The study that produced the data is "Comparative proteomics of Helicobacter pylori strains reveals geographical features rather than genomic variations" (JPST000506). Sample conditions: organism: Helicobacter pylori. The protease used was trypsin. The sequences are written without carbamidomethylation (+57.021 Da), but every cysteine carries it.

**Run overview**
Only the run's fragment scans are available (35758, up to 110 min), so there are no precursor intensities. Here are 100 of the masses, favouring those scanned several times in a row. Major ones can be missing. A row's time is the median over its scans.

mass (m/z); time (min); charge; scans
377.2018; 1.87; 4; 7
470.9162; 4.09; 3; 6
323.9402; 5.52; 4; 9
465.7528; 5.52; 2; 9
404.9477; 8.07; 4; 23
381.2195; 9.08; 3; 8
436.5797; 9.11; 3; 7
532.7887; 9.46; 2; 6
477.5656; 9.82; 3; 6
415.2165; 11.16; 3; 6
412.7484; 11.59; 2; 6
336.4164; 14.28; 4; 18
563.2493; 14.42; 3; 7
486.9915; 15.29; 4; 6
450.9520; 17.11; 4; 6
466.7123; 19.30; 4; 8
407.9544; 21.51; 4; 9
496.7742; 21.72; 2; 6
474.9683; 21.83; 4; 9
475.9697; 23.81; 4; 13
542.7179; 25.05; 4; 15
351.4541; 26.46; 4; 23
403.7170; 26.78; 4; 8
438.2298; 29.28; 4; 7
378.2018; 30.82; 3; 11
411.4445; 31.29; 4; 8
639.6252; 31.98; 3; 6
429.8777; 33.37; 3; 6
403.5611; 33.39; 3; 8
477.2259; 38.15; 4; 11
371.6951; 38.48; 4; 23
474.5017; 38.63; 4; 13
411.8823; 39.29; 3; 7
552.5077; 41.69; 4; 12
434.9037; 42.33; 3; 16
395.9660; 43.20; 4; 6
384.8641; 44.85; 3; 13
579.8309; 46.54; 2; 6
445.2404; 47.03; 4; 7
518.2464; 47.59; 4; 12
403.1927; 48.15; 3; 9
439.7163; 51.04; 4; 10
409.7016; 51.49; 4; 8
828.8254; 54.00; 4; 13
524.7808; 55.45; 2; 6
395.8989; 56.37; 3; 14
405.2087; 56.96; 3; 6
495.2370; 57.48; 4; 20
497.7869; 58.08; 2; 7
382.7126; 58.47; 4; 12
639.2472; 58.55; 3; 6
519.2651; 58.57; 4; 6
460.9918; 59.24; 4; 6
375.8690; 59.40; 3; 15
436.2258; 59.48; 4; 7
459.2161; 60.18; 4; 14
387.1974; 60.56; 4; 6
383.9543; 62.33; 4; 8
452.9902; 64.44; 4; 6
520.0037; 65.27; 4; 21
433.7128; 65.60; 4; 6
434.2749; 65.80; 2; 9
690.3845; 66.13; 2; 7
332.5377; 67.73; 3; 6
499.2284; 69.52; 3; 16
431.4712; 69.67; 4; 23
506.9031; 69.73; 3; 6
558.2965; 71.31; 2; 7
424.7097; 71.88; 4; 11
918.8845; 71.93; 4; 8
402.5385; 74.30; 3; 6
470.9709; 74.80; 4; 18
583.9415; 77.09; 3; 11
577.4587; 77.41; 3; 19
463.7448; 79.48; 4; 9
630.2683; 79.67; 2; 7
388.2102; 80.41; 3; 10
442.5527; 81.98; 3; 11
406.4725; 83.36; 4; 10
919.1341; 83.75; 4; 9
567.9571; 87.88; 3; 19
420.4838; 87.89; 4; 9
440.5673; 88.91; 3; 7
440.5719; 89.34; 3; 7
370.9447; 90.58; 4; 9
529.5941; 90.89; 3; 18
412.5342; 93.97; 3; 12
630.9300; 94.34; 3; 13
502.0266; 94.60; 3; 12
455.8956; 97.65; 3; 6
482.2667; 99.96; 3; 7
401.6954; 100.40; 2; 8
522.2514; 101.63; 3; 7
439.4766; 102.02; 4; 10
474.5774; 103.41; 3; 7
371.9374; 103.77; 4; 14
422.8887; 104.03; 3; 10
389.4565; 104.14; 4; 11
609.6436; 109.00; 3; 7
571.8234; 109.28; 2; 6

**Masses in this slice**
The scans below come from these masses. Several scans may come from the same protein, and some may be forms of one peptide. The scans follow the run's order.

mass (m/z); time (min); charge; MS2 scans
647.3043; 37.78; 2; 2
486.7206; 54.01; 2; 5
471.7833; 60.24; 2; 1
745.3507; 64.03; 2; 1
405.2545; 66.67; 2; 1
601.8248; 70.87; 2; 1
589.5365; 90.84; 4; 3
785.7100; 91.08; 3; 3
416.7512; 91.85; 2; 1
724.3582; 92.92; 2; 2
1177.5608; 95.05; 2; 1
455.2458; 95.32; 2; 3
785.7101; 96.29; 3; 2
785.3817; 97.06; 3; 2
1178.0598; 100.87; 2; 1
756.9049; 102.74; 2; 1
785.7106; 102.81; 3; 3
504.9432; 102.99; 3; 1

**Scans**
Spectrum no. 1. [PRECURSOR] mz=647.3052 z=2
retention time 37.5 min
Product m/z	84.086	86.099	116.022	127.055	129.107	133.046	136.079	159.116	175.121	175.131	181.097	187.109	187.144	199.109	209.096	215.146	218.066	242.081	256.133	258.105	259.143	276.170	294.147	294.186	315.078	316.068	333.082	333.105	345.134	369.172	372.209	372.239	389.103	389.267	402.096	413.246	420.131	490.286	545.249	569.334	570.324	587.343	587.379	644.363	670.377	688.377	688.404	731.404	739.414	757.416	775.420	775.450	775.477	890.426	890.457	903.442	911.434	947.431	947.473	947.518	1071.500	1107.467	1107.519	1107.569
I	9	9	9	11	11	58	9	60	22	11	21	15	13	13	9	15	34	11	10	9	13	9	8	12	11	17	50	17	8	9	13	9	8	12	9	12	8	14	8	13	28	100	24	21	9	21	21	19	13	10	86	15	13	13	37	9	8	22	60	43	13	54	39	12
Assignment: SVCGDSTPTLTR [very high]
Protein: RloF (AM496_06610, A0ABD4B410)
Identified fragments: [(175.12, "y1"), (187.11, "b2"), (259.14, "y2-NH3"), (276.17, "y2"), (545.25, "y10-H2O^2"), (569.33, "y5-H2O"), (570.32, "y5-NH3"), (587.34, "y5"), (670.38, "y6-H2O"), (688.40, "y6"), (757.42, "y7-H2O"), (775.42, "y7"), (890.46, "y8"), (947.47, "y9"), (1107.52, "y10")]

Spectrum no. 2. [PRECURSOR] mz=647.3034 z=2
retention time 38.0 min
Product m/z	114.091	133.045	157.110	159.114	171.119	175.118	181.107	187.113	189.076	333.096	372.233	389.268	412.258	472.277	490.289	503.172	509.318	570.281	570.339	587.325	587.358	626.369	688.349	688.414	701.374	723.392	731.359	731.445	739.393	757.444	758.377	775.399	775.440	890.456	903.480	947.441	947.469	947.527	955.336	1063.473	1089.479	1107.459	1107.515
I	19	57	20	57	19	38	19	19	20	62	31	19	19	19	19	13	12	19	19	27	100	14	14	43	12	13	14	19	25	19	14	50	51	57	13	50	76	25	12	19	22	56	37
Same precursor as scan 1. Shared peaks include scan 1's y1, y5, y8, y9 and y10.
Assignment: SVCGDSTPTLTR [very high]
Protein: RloF (AM496_06610, A0ABD4B410)
Identified fragments: [(159.11, "a2"), (175.12, "y1"), (490.29, "y4"), (587.36, "y5"), (775.44, "y7"), (890.46, "y8"), (947.47, "y9"), (1089.48, "y10-H2O"), (1107.52, "y10")]

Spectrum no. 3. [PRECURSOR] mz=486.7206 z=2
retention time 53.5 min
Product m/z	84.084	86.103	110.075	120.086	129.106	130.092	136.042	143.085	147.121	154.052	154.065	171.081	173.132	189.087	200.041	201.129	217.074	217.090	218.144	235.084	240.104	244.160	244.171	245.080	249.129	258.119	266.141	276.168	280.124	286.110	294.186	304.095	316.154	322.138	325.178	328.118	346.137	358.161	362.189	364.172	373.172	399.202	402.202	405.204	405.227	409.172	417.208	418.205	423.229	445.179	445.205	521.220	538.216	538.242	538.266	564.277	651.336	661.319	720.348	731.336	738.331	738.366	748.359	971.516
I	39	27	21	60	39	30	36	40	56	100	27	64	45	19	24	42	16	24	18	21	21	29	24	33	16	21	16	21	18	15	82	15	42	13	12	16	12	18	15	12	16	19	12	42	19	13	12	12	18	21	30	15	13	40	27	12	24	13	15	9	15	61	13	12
Assignment: SM(+15.99)SIDEFK [very high]
Protein: Outer membrane protein (C2842_01640, A0AAC8MZW6)
Identified fragments: [(294.19, "y2"), (304.10, "b3-H2O"), (423.23, "y3"), (521.22, "y4-NH3"), (538.24, "y4"), (651.34, "y5"), (720.35, "y6-H2O"), (738.37, "y6")]

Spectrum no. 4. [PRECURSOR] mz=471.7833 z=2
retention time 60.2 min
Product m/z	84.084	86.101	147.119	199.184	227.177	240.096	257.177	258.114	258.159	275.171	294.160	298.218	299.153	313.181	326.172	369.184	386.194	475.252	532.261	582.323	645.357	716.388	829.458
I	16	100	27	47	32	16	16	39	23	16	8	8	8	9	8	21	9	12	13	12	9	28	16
Assignment: ILALGAEQK [very high]
Protein: Carbamoyltransferase (AA973_00235, A0A1A9H8K9)
Identified fragments: [(227.18, "b2"), (275.17, "y2"), (298.22, "b3"), (475.25, "y4"), (645.36, "y6"), (716.39, "y7")]

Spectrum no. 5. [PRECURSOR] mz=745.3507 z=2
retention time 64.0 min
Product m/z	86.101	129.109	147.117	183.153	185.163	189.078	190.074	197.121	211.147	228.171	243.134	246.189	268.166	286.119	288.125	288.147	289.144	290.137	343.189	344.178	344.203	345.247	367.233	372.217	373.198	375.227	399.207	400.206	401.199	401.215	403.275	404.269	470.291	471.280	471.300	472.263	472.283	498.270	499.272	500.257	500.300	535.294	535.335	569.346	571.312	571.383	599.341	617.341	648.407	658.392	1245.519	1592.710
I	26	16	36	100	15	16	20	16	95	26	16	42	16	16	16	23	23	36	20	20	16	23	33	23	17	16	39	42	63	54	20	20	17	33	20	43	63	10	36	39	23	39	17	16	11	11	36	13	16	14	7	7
Assignment: not identified

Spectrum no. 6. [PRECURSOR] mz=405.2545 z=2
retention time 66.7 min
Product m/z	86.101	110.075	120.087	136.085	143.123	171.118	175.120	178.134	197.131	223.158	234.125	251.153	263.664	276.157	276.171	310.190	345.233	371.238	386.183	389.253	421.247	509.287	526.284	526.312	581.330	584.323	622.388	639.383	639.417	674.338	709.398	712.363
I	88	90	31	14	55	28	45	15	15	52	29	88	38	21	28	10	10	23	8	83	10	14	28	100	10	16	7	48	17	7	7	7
Assignment: GLLHLTR [very high]
Protein: NAD(P)-dependent oxidoreductase (C2842_01845, A0AAC8SAK0)
Identified fragments: [(175.12, "y1"), (263.66, "y4^2"), (276.17, "y2"), (371.24, "y3-H2O"), (389.25, "y3"), (509.29, "y4-NH3"), (526.31, "y4"), (639.38, "y5")]

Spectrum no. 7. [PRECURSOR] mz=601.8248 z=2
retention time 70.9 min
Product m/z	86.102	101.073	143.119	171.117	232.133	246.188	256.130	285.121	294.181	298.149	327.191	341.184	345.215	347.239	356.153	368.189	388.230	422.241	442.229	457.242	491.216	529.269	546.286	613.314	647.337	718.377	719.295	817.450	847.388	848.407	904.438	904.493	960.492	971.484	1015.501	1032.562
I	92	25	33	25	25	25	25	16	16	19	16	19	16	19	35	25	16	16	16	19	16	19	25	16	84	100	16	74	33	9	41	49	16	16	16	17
Assignment: GIQSVATNSIGR [high]
Protein: Carbamoyltransferase (AA973_00235, A0A1A9H8K9)
Identified fragments: [(143.12, "a2"), (368.19, "b4-H2O"), (529.27, "y5-NH3"), (647.34, "y6"), (718.38, "y7"), (817.45, "y8"), (904.49, "y9"), (1015.50, "y10-NH3"), (1032.56, "y10")]

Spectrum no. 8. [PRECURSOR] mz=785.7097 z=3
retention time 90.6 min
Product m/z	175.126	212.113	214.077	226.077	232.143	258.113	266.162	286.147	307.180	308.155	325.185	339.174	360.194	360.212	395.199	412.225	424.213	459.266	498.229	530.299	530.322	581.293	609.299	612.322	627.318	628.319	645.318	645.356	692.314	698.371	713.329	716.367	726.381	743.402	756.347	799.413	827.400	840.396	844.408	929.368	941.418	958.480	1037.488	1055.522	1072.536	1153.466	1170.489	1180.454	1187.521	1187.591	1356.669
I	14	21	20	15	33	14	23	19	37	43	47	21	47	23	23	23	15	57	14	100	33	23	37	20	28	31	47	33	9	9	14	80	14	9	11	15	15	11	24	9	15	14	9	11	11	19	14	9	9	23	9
Assignment: NPISGSAVNSAGIDNNQAN(+0.98)AVQGR [high]
Protein: a variant or close relative of Adhesin (alpA, A0PAR6)
Identified fragments: [(232.14, "y2"), (307.18, "b3-H2O"), (308.16, "b3-NH3"), (325.19, "b3"), (360.19, "y3"), (395.20, "b4-NH3"), (412.23, "b4"), (459.27, "y4"), (530.30, "y5"), (609.30, "b7-H2O"), (627.32, "b7"), (716.37, "y7"), (726.38, "b8"), (827.40, "y8-NH3"), (958.48, "y9"), (1037.49, "b12-H2O"), (1055.52, "b12"), (1072.54, "y22^2"), (1187.52, "y11")]

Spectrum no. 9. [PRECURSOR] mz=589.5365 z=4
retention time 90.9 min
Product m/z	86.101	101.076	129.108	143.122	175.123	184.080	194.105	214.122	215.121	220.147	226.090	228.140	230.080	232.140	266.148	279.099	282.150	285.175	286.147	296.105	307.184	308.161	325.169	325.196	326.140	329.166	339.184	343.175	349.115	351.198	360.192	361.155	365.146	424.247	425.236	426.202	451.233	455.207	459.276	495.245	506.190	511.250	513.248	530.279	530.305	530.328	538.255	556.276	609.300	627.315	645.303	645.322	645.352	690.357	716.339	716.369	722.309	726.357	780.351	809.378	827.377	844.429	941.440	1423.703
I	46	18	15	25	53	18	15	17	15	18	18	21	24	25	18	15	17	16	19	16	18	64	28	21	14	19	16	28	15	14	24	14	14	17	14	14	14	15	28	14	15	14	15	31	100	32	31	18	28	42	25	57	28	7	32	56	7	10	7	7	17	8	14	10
Same neutral mass as scan 8, in a different charge state and at about the same time. Shared peaks include scan 8's b7, y2, y3, y4, y5 and y7.
Assignment: NPISGSAVNSAGIDNNQAN(+0.98)AVQGR [high]
Protein: a variant or close relative of Adhesin (alpA, A0PAR6)
Identified fragments: [(232.14, "y2"), (308.16, "b3-NH3"), (343.18, "y3-NH3"), (360.19, "y3"), (451.23, "b5-H2O"), (459.28, "y4"), (530.31, "y5"), (538.26, "b6-H2O"), (556.28, "b6"), (609.30, "b7-H2O"), (627.32, "b7"), (645.32, "y6"), (716.37, "y7"), (844.43, "y8"), (941.44, "y9-NH3")]

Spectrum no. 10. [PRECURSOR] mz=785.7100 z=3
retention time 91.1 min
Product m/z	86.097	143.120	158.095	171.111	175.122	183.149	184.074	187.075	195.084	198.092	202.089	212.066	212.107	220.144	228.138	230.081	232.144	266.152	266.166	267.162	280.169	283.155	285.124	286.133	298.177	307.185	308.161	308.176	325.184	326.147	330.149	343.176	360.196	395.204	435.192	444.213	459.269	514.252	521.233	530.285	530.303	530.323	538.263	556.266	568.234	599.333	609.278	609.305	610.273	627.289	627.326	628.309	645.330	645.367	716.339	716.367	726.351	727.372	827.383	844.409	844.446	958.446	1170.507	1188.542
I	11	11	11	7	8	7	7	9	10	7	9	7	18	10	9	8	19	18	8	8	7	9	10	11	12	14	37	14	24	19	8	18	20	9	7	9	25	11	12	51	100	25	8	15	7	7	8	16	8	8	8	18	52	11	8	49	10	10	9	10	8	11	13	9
Same precursor as scan 8 and at about the same time. The peaks in common include scan 8's b3, y2, y3, y4, y5 and y7.
Assignment: NPISGSAVNSAGIDNNQAN(+0.98)AVQGR [high]
Protein: a variant or close relative of Adhesin (alpA, A0PAR6)
Identified fragments: [(86.10, "imm(L/I)"), (158.10, "y1-NH3"), (171.11, "internal-AV"), (175.12, "y1"), (212.11, "b2"), (232.14, "y2"), (298.18, "internal-PIS"), (308.16, "b3-NH3"), (325.18, "b3"), (343.18, "y3-NH3"), (360.20, "y3"), (459.27, "y4"), (530.30, "y5"), (538.26, "b6-H2O"), (556.27, "b6"), (609.31, "b7-H2O"), (610.27, "b7-NH3"), (628.31, "y6-NH3"), (645.33, "y6"), (716.37, "y7"), (1170.51, "y11-NH3")]

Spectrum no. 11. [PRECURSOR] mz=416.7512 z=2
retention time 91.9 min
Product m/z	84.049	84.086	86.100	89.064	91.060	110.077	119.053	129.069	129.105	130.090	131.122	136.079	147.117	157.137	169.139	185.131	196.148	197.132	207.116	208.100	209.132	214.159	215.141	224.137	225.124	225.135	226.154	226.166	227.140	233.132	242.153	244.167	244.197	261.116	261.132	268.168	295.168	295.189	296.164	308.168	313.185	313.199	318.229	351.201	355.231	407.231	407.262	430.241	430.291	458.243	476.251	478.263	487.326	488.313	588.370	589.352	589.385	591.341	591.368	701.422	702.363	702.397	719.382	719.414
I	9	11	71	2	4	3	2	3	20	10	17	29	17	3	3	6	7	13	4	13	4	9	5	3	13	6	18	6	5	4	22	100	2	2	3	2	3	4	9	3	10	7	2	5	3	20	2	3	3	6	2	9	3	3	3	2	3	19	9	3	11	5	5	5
Assignment: LQLAYPK [very high]
Protein: NAD(P)-dependent oxidoreductase (C2842_01845, A0AAC8SAK0)
Identified fragments: [(136.08, "imm(Y)"), (214.16, "a2"), (224.14, "b2-H2O"), (225.12, "b2-NH3"), (226.15, "y2-H2O"), (227.14, "y2-NH3"), (242.15, "b2"), (244.17, "y2"), (355.23, "b3"), (407.23, "y3"), (476.25, "internal-QLAY"), (478.26, "y4"), (591.34, "y5"), (702.40, "y6-NH3"), (719.41, "y6")]

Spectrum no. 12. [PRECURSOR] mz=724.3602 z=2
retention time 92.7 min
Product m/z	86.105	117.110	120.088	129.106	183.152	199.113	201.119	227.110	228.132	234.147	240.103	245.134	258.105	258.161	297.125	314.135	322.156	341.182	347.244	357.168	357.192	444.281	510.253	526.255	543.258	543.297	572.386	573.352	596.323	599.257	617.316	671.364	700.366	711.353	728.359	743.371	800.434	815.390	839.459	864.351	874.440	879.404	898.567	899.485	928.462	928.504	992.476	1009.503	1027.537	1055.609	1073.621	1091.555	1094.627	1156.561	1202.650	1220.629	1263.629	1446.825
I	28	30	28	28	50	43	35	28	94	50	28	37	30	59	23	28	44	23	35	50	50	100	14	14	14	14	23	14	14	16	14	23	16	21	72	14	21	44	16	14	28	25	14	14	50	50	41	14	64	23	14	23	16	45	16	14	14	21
Assignment: VQEVLSGQLGDM(+15.99)R [high]
Protein: Tat pathway signal sequence domain protein (AA973_02775, A0A1A9H8K6)
Identified fragments: [(228.13, "b2"), (322.16, "y2"), (879.40, "y8"), (992.48, "y9"), (1091.56, "y10")]

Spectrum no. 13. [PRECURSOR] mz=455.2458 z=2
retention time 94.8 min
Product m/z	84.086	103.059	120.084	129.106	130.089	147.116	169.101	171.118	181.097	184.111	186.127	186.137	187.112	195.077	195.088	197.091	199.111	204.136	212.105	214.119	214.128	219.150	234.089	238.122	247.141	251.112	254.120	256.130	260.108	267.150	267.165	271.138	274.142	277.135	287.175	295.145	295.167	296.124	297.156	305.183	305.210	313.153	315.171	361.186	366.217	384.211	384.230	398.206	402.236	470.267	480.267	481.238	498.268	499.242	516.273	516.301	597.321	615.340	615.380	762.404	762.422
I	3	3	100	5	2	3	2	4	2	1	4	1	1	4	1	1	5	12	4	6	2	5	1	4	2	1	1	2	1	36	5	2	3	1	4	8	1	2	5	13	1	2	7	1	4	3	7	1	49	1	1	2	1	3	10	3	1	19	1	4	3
Assignment: FFVNPTGK [very high]
Protein: S-adenosylmethionine synthase (metK, P56460)
Identified fragments: [(130.09, "y1-NH3"), (184.11, "internal-NP-CO"), (204.14, "y2"), (212.11, "internal-NP"), (214.12, "internal-VN"), (256.13, "internal-PTG"), (267.15, "a2"), (277.14, "b2-H2O"), (287.18, "y3-H2O"), (295.15, "b2"), (305.18, "y3"), (313.15, "internal-NPT"), (361.19, "internal-FVN"), (366.22, "a3"), (384.23, "y4-H2O"), (402.24, "y4"), (498.27, "y5-H2O"), (499.24, "y5-NH3"), (516.27, "y5"), (615.34, "y6"), (762.42, "y7")]

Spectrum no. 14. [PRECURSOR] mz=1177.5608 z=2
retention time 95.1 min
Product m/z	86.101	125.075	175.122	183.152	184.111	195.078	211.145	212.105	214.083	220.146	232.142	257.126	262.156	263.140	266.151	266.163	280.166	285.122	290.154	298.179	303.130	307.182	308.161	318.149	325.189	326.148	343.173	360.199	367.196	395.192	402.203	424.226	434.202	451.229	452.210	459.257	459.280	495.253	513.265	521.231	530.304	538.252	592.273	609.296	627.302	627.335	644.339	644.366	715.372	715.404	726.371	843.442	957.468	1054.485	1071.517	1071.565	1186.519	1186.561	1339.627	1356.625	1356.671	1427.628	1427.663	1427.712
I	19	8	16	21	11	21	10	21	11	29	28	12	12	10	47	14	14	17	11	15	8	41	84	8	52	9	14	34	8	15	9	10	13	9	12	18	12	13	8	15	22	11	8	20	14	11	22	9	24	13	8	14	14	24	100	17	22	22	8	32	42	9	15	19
Compared with scan 8, this peptide measures about 1.00 Da lighter. The peaks in common include that scan's b3, b8, y2, y3 and y5. Shifted by that mass: scan 8's y7 to 715.37, y9 to 957.47.
Assignment: NPISGSAVNSAGIDNNQANAVQGR [very high]
Protein: a variant or close relative of Adhesin (alpA, A0PAR6)
Identified fragments: [(175.12, "y1"), (184.11, "a2"), (195.08, "b2-NH3"), (211.15, "internal-PI"), (212.11, "b2"), (232.14, "y2"), (257.13, "internal-ANA"), (280.17, "internal-PIS-H2O"), (298.18, "internal-PIS"), (303.13, "internal-SGSA"), (307.18, "b3-H2O"), (308.16, "b3-NH3"), (325.19, "b3"), (343.17, "y3-NH3"), (360.20, "y3"), (395.19, "b4-NH3"), (451.23, "b5-H2O"), (452.21, "b5-NH3"), (513.27, "internal-PISGSA"), (530.30, "y5"), (538.25, "b6-H2O"), (609.30, "b7-H2O"), (627.30, "b7"), (644.34, "y6"), (715.37, "y7"), (726.37, "b8"), (843.44, "y8"), (957.47, "y9"), (1054.49, "y10-NH3"), (1071.52, "y10"), (1186.56, "y11"), (1339.63, "y13-NH3"), (1356.67, "y13"), (1427.71, "y14")]

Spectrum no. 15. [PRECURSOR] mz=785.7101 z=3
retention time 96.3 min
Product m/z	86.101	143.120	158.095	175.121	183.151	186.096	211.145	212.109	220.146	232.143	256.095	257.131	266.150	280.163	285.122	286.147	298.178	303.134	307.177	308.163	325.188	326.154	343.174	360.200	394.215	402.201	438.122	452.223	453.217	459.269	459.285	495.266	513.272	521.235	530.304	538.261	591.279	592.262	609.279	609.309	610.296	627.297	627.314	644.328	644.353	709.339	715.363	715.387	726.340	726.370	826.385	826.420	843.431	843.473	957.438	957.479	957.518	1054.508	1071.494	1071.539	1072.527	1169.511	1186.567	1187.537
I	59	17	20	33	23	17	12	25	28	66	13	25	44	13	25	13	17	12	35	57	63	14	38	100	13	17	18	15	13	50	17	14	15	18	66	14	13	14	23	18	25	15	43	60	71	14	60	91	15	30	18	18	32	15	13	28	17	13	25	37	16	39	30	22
The same precursor as scan 10, but 5 min later. A modification may sit on another residue here, which would move the fragments between the two sites. Recurring here: that scan's b3, y1, y2, y3, y4 and y5.
Assignment: NPISGSAVN(+0.98)SAGIDNNQANAVQGR [moderate] / NPISGSAVNSAGIDNNQANAVQGR with an M+1 precursor [very low]
Either deamidation, or the instrument picked a heavier isotope.
Protein: a variant or close relative of Adhesin (alpA, A0PAR6)
Identified fragments, assuming the first: [(158.10, "y1-NH3"), (175.12, "y1"), (183.15, "internal-PI-CO"), (211.15, "internal-PI"), (232.14, "y2"), (298.18, "internal-PIS"), (303.13, "internal-SGSA"), (307.18, "b3-H2O"), (308.16, "b3-NH3"), (325.19, "b3"), (343.17, "y3-NH3"), (360.20, "y3"), (394.22, "b4-H2O"), (452.22, "b5-NH3"), (459.27, "y4"), (513.27, "y5-NH3"), (530.30, "y5"), (538.26, "b6-H2O"), (609.31, "b7-H2O"), (627.31, "b7"), (644.35, "y6"), (709.34, "b8-NH3"), (715.39, "y7"), (726.37, "b8"), (826.42, "y8-NH3"), (843.43, "y8"), (957.48, "y9"), (1054.51, "y10-NH3"), (1071.54, "y10"), (1072.53, "y22^2"), (1169.51, "y11-NH3"), (1186.57, "y11")]

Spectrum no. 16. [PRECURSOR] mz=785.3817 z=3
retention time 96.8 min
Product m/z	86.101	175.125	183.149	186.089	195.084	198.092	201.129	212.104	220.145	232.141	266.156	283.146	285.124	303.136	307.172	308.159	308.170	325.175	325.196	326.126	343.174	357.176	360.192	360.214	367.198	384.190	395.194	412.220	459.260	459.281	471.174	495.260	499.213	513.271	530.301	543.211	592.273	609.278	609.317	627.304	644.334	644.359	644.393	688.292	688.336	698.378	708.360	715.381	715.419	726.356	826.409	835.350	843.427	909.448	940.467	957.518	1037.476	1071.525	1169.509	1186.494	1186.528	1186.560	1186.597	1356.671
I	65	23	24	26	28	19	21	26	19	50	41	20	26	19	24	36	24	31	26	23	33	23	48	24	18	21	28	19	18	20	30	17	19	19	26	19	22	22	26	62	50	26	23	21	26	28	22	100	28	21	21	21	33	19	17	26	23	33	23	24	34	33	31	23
Same neutral mass as scan 14, at another charge, but 2 min later. Shared peaks include that scan's b7, y2, y5, y7, y8, y10, y11 and y13.
Assignment: NPISGSAVNSAGIDNNQANAVQGR [very high]
Protein: a variant or close relative of Adhesin (alpA, A0PAR6)
Identified fragments: [(212.10, "b2"), (232.14, "y2"), (307.17, "b3-H2O"), (308.16, "b3-NH3"), (343.17, "y3-NH3"), (357.18, "internal-AGID"), (395.19, "b4-NH3"), (412.22, "b4"), (459.26, "y4"), (513.27, "y5-NH3"), (530.30, "y5"), (627.30, "b7"), (644.36, "y6"), (708.36, "b8-H2O"), (715.38, "y7"), (826.41, "y8-NH3"), (843.43, "y8"), (909.45, "b10-H2O"), (940.47, "y9-NH3"), (1071.53, "y10"), (1169.51, "y11-NH3"), (1186.56, "y11"), (1356.67, "y13")]

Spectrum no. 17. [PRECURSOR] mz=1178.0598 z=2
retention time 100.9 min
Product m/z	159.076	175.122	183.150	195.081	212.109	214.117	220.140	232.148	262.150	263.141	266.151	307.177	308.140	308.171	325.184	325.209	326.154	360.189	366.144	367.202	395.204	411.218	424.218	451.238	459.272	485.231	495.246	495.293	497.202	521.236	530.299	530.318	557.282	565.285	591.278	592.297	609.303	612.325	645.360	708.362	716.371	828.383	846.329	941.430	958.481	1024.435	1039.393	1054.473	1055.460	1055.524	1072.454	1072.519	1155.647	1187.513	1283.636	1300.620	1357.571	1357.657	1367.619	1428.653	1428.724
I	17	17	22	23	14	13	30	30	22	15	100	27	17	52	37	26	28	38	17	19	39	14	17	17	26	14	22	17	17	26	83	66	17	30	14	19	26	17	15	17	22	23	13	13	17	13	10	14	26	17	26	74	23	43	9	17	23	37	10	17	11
Same neutral mass as scan 8, at another charge, but 10 min later. Recurring here: that scan's b3, b12, y4, y5, y7 and y9.
Assignment: NPISGSAVNSAGIDNNQAN(+0.98)AVQGR [high]
Protein: a variant or close relative of Adhesin (alpA, A0PAR6)
Identified fragments: [(175.12, "y1"), (195.08, "b2-NH3"), (307.18, "b3-H2O"), (325.18, "b3"), (395.20, "b4-NH3"), (451.24, "b5-H2O"), (459.27, "y4"), (530.30, "y5"), (609.30, "b7-H2O"), (708.36, "b8-H2O"), (716.37, "y7"), (958.48, "y9"), (1055.52, "b12"), (1072.52, "y10"), (1283.64, "b14"), (1300.62, "y12"), (1357.66, "y13")]

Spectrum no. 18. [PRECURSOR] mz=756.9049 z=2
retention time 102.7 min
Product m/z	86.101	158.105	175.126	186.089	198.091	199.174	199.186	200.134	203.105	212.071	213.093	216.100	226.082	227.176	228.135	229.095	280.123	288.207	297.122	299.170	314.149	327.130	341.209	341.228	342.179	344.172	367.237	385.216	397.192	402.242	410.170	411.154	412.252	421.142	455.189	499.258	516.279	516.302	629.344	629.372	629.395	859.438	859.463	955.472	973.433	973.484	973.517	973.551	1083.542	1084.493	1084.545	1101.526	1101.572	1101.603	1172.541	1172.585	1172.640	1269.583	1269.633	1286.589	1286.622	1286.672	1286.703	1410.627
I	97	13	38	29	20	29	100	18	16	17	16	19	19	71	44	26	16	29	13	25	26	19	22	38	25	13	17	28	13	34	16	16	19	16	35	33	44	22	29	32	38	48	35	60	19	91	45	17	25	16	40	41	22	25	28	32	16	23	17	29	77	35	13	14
Assignment: IINAQNTEINNLR [very high]
Protein: Tat pathway signal sequence domain protein (AA973_02775, A0A1A9H8K6)
Identified fragments: [(227.18, "b2"), (288.21, "y2"), (299.17, "internal-INA"), (342.18, "internal-INN"), (385.22, "y3-NH3"), (402.24, "y3"), (412.25, "b4"), (499.26, "y4-NH3"), (516.28, "y4"), (629.37, "y5"), (859.46, "y7"), (973.52, "y8"), (1083.54, "y9-H2O"), (1084.55, "y9-NH3"), (1101.57, "y9"), (1172.59, "y10"), (1269.63, "y11-NH3"), (1286.62, "y11")]

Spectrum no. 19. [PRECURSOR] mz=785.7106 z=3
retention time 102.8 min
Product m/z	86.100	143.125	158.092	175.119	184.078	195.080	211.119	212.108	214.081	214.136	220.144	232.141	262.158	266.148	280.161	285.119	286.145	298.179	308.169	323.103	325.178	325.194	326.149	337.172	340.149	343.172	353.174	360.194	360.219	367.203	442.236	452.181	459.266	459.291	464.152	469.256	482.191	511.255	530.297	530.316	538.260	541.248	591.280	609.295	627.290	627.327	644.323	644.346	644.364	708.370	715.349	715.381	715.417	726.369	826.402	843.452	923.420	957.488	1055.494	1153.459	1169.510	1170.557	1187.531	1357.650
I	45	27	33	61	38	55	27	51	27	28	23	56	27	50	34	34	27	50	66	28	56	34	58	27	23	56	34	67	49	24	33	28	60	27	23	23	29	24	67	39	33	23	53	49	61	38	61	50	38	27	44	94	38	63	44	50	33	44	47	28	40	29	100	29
The same precursor as scan 10, but 12 min later. A modification may sit on another residue here, which would move the fragments between the two sites. The peaks in common include that scan's y1, y2, y3, y4 and y5.
Assignment: NPISGSAVNSAGIDN(+0.98)NQANAVQGR [high] / NPISGSAVNSAGIDNN(+0.98)QANAVQGR [very low]
The peaks do not settle the modification site.
Protein: a variant or close relative of Adhesin (alpA, A0PAR6)
Identified fragments, assuming the first: [(158.09, "y1-NH3"), (175.12, "y1"), (195.08, "b2-NH3"), (232.14, "y2"), (343.17, "y3-NH3"), (360.19, "y3"), (442.24, "y4-NH3"), (459.27, "y4"), (530.30, "y5"), (538.26, "b6-H2O"), (609.30, "b7-H2O"), (627.33, "y6-NH3"), (644.35, "y6"), (708.37, "b8-H2O"), (715.35, "y22^3"), (715.38, "y7"), (726.37, "b8"), (826.40, "y8-NH3"), (843.45, "y8"), (957.49, "y9"), (1055.49, "b12"), (1169.51, "y11-H2O"), (1187.53, "y11"), (1357.65, "y13")]

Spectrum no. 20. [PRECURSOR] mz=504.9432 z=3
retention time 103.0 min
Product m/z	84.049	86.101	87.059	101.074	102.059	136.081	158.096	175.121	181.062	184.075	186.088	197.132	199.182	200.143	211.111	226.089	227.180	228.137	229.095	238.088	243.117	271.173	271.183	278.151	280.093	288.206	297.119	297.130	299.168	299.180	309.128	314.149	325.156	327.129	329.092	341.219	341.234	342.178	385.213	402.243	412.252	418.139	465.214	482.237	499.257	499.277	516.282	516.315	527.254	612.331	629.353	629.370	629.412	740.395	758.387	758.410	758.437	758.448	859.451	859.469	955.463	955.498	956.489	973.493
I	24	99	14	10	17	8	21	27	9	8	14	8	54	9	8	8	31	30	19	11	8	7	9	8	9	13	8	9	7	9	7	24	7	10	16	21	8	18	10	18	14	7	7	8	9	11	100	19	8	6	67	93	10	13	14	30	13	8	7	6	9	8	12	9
Same neutral mass as scan 18, at another charge and at about the same time. Shared peaks include scan 18's b4, y2, y3, y4, y5 and y7.
Assignment: IINAQNTEINNLR [very high]
Protein: Tat pathway signal sequence domain protein (AA973_02775, A0A1A9H8K6)
Identified fragments: [(175.12, "y1"), (199.18, "a2"), (271.17, "y2-NH3"), (288.21, "y2"), (299.17, "internal-INA"), (341.22, "b3"), (342.18, "internal-INN"), (385.21, "y3-NH3"), (402.24, "y3"), (412.25, "b4"), (499.26, "y4-NH3"), (499.28, "parent-NH3^3"), (516.28, "y4"), (612.33, "y5-NH3"), (629.37, "y5"), (740.40, "y6-H2O"), (758.41, "y6"), (859.47, "y7"), (955.50, "y8-H2O"), (956.49, "y8-NH3"), (973.49, "y8")]

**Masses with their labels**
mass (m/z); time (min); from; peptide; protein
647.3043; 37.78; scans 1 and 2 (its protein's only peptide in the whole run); SVCGDSTPTLTR; RloF (A0ABD4B410) (rests on one peptide)
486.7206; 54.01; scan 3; SM(+15.99)SIDEFK; Outer membrane protein (A0AAC8MZW6)
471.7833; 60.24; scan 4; ILALGAEQK; Carbamoyltransferase (A0A1A9H8K9)
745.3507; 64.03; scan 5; unknown; -
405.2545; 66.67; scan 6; GLLHLTR; NAD(P)-dependent oxidoreductase (A0AAC8SAK0)
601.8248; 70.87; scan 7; GIQSVATNSIGR; Carbamoyltransferase (A0A1A9H8K9)
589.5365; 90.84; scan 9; NPISGSAVNSAGIDNNQAN(+0.98)AVQGR; a variant or close relative of alpA
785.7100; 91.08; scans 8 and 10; NPISGSAVNSAGIDNNQAN(+0.98)AVQGR; a variant or close relative of alpA
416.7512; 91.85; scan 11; LQLAYPK; NAD(P)-dependent oxidoreductase (A0AAC8SAK0)
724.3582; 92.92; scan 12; VQEVLSGQLGDM(+15.99)R; Tat pathway signal sequence domain protein (A0A1A9H8K6)
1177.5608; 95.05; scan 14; NPISGSAVNSAGIDNNQANAVQGR; a variant or close relative of alpA
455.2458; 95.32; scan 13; FFVNPTGK; metK
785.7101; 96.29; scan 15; NPISGSAVN(+0.98)SAGIDNNQANAVQGR (uncertain); a variant or close relative of alpA
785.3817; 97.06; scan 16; NPISGSAVNSAGIDNNQANAVQGR; a variant or close relative of alpA
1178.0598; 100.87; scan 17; NPISGSAVNSAGIDNNQAN(+0.98)AVQGR; a variant or close relative of alpA
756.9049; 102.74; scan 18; IINAQNTEINNLR; Tat pathway signal sequence domain protein (A0A1A9H8K6)
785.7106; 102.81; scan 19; NPISGSAVNSAGIDN(+0.98)NQANAVQGR (site uncertain); a variant or close relative of alpA
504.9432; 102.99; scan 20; IINAQNTEINNLR; Tat pathway signal sequence domain protein (A0A1A9H8K6)

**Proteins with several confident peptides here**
- Scans 4 and 7: 2 peptides of Carbamoyltransferase (AA973_00235, A0A1A9H8K9). These scans cover residues 395-403 and 589-600 of its 750 residues.
- Scans 6 and 11: 2 peptides of NAD(P)-dependent oxidoreductase (C2842_01845, A0AAC8SAK0). These scans cover residues 41-47 and 110-116 of its 250 residues.
- Scans 12, 18 and 20: 2 peptides of Tat pathway signal sequence domain protein (AA973_02775, A0A1A9H8K6). These scans cover residues 41-53 and 55-67 of its 88 residues.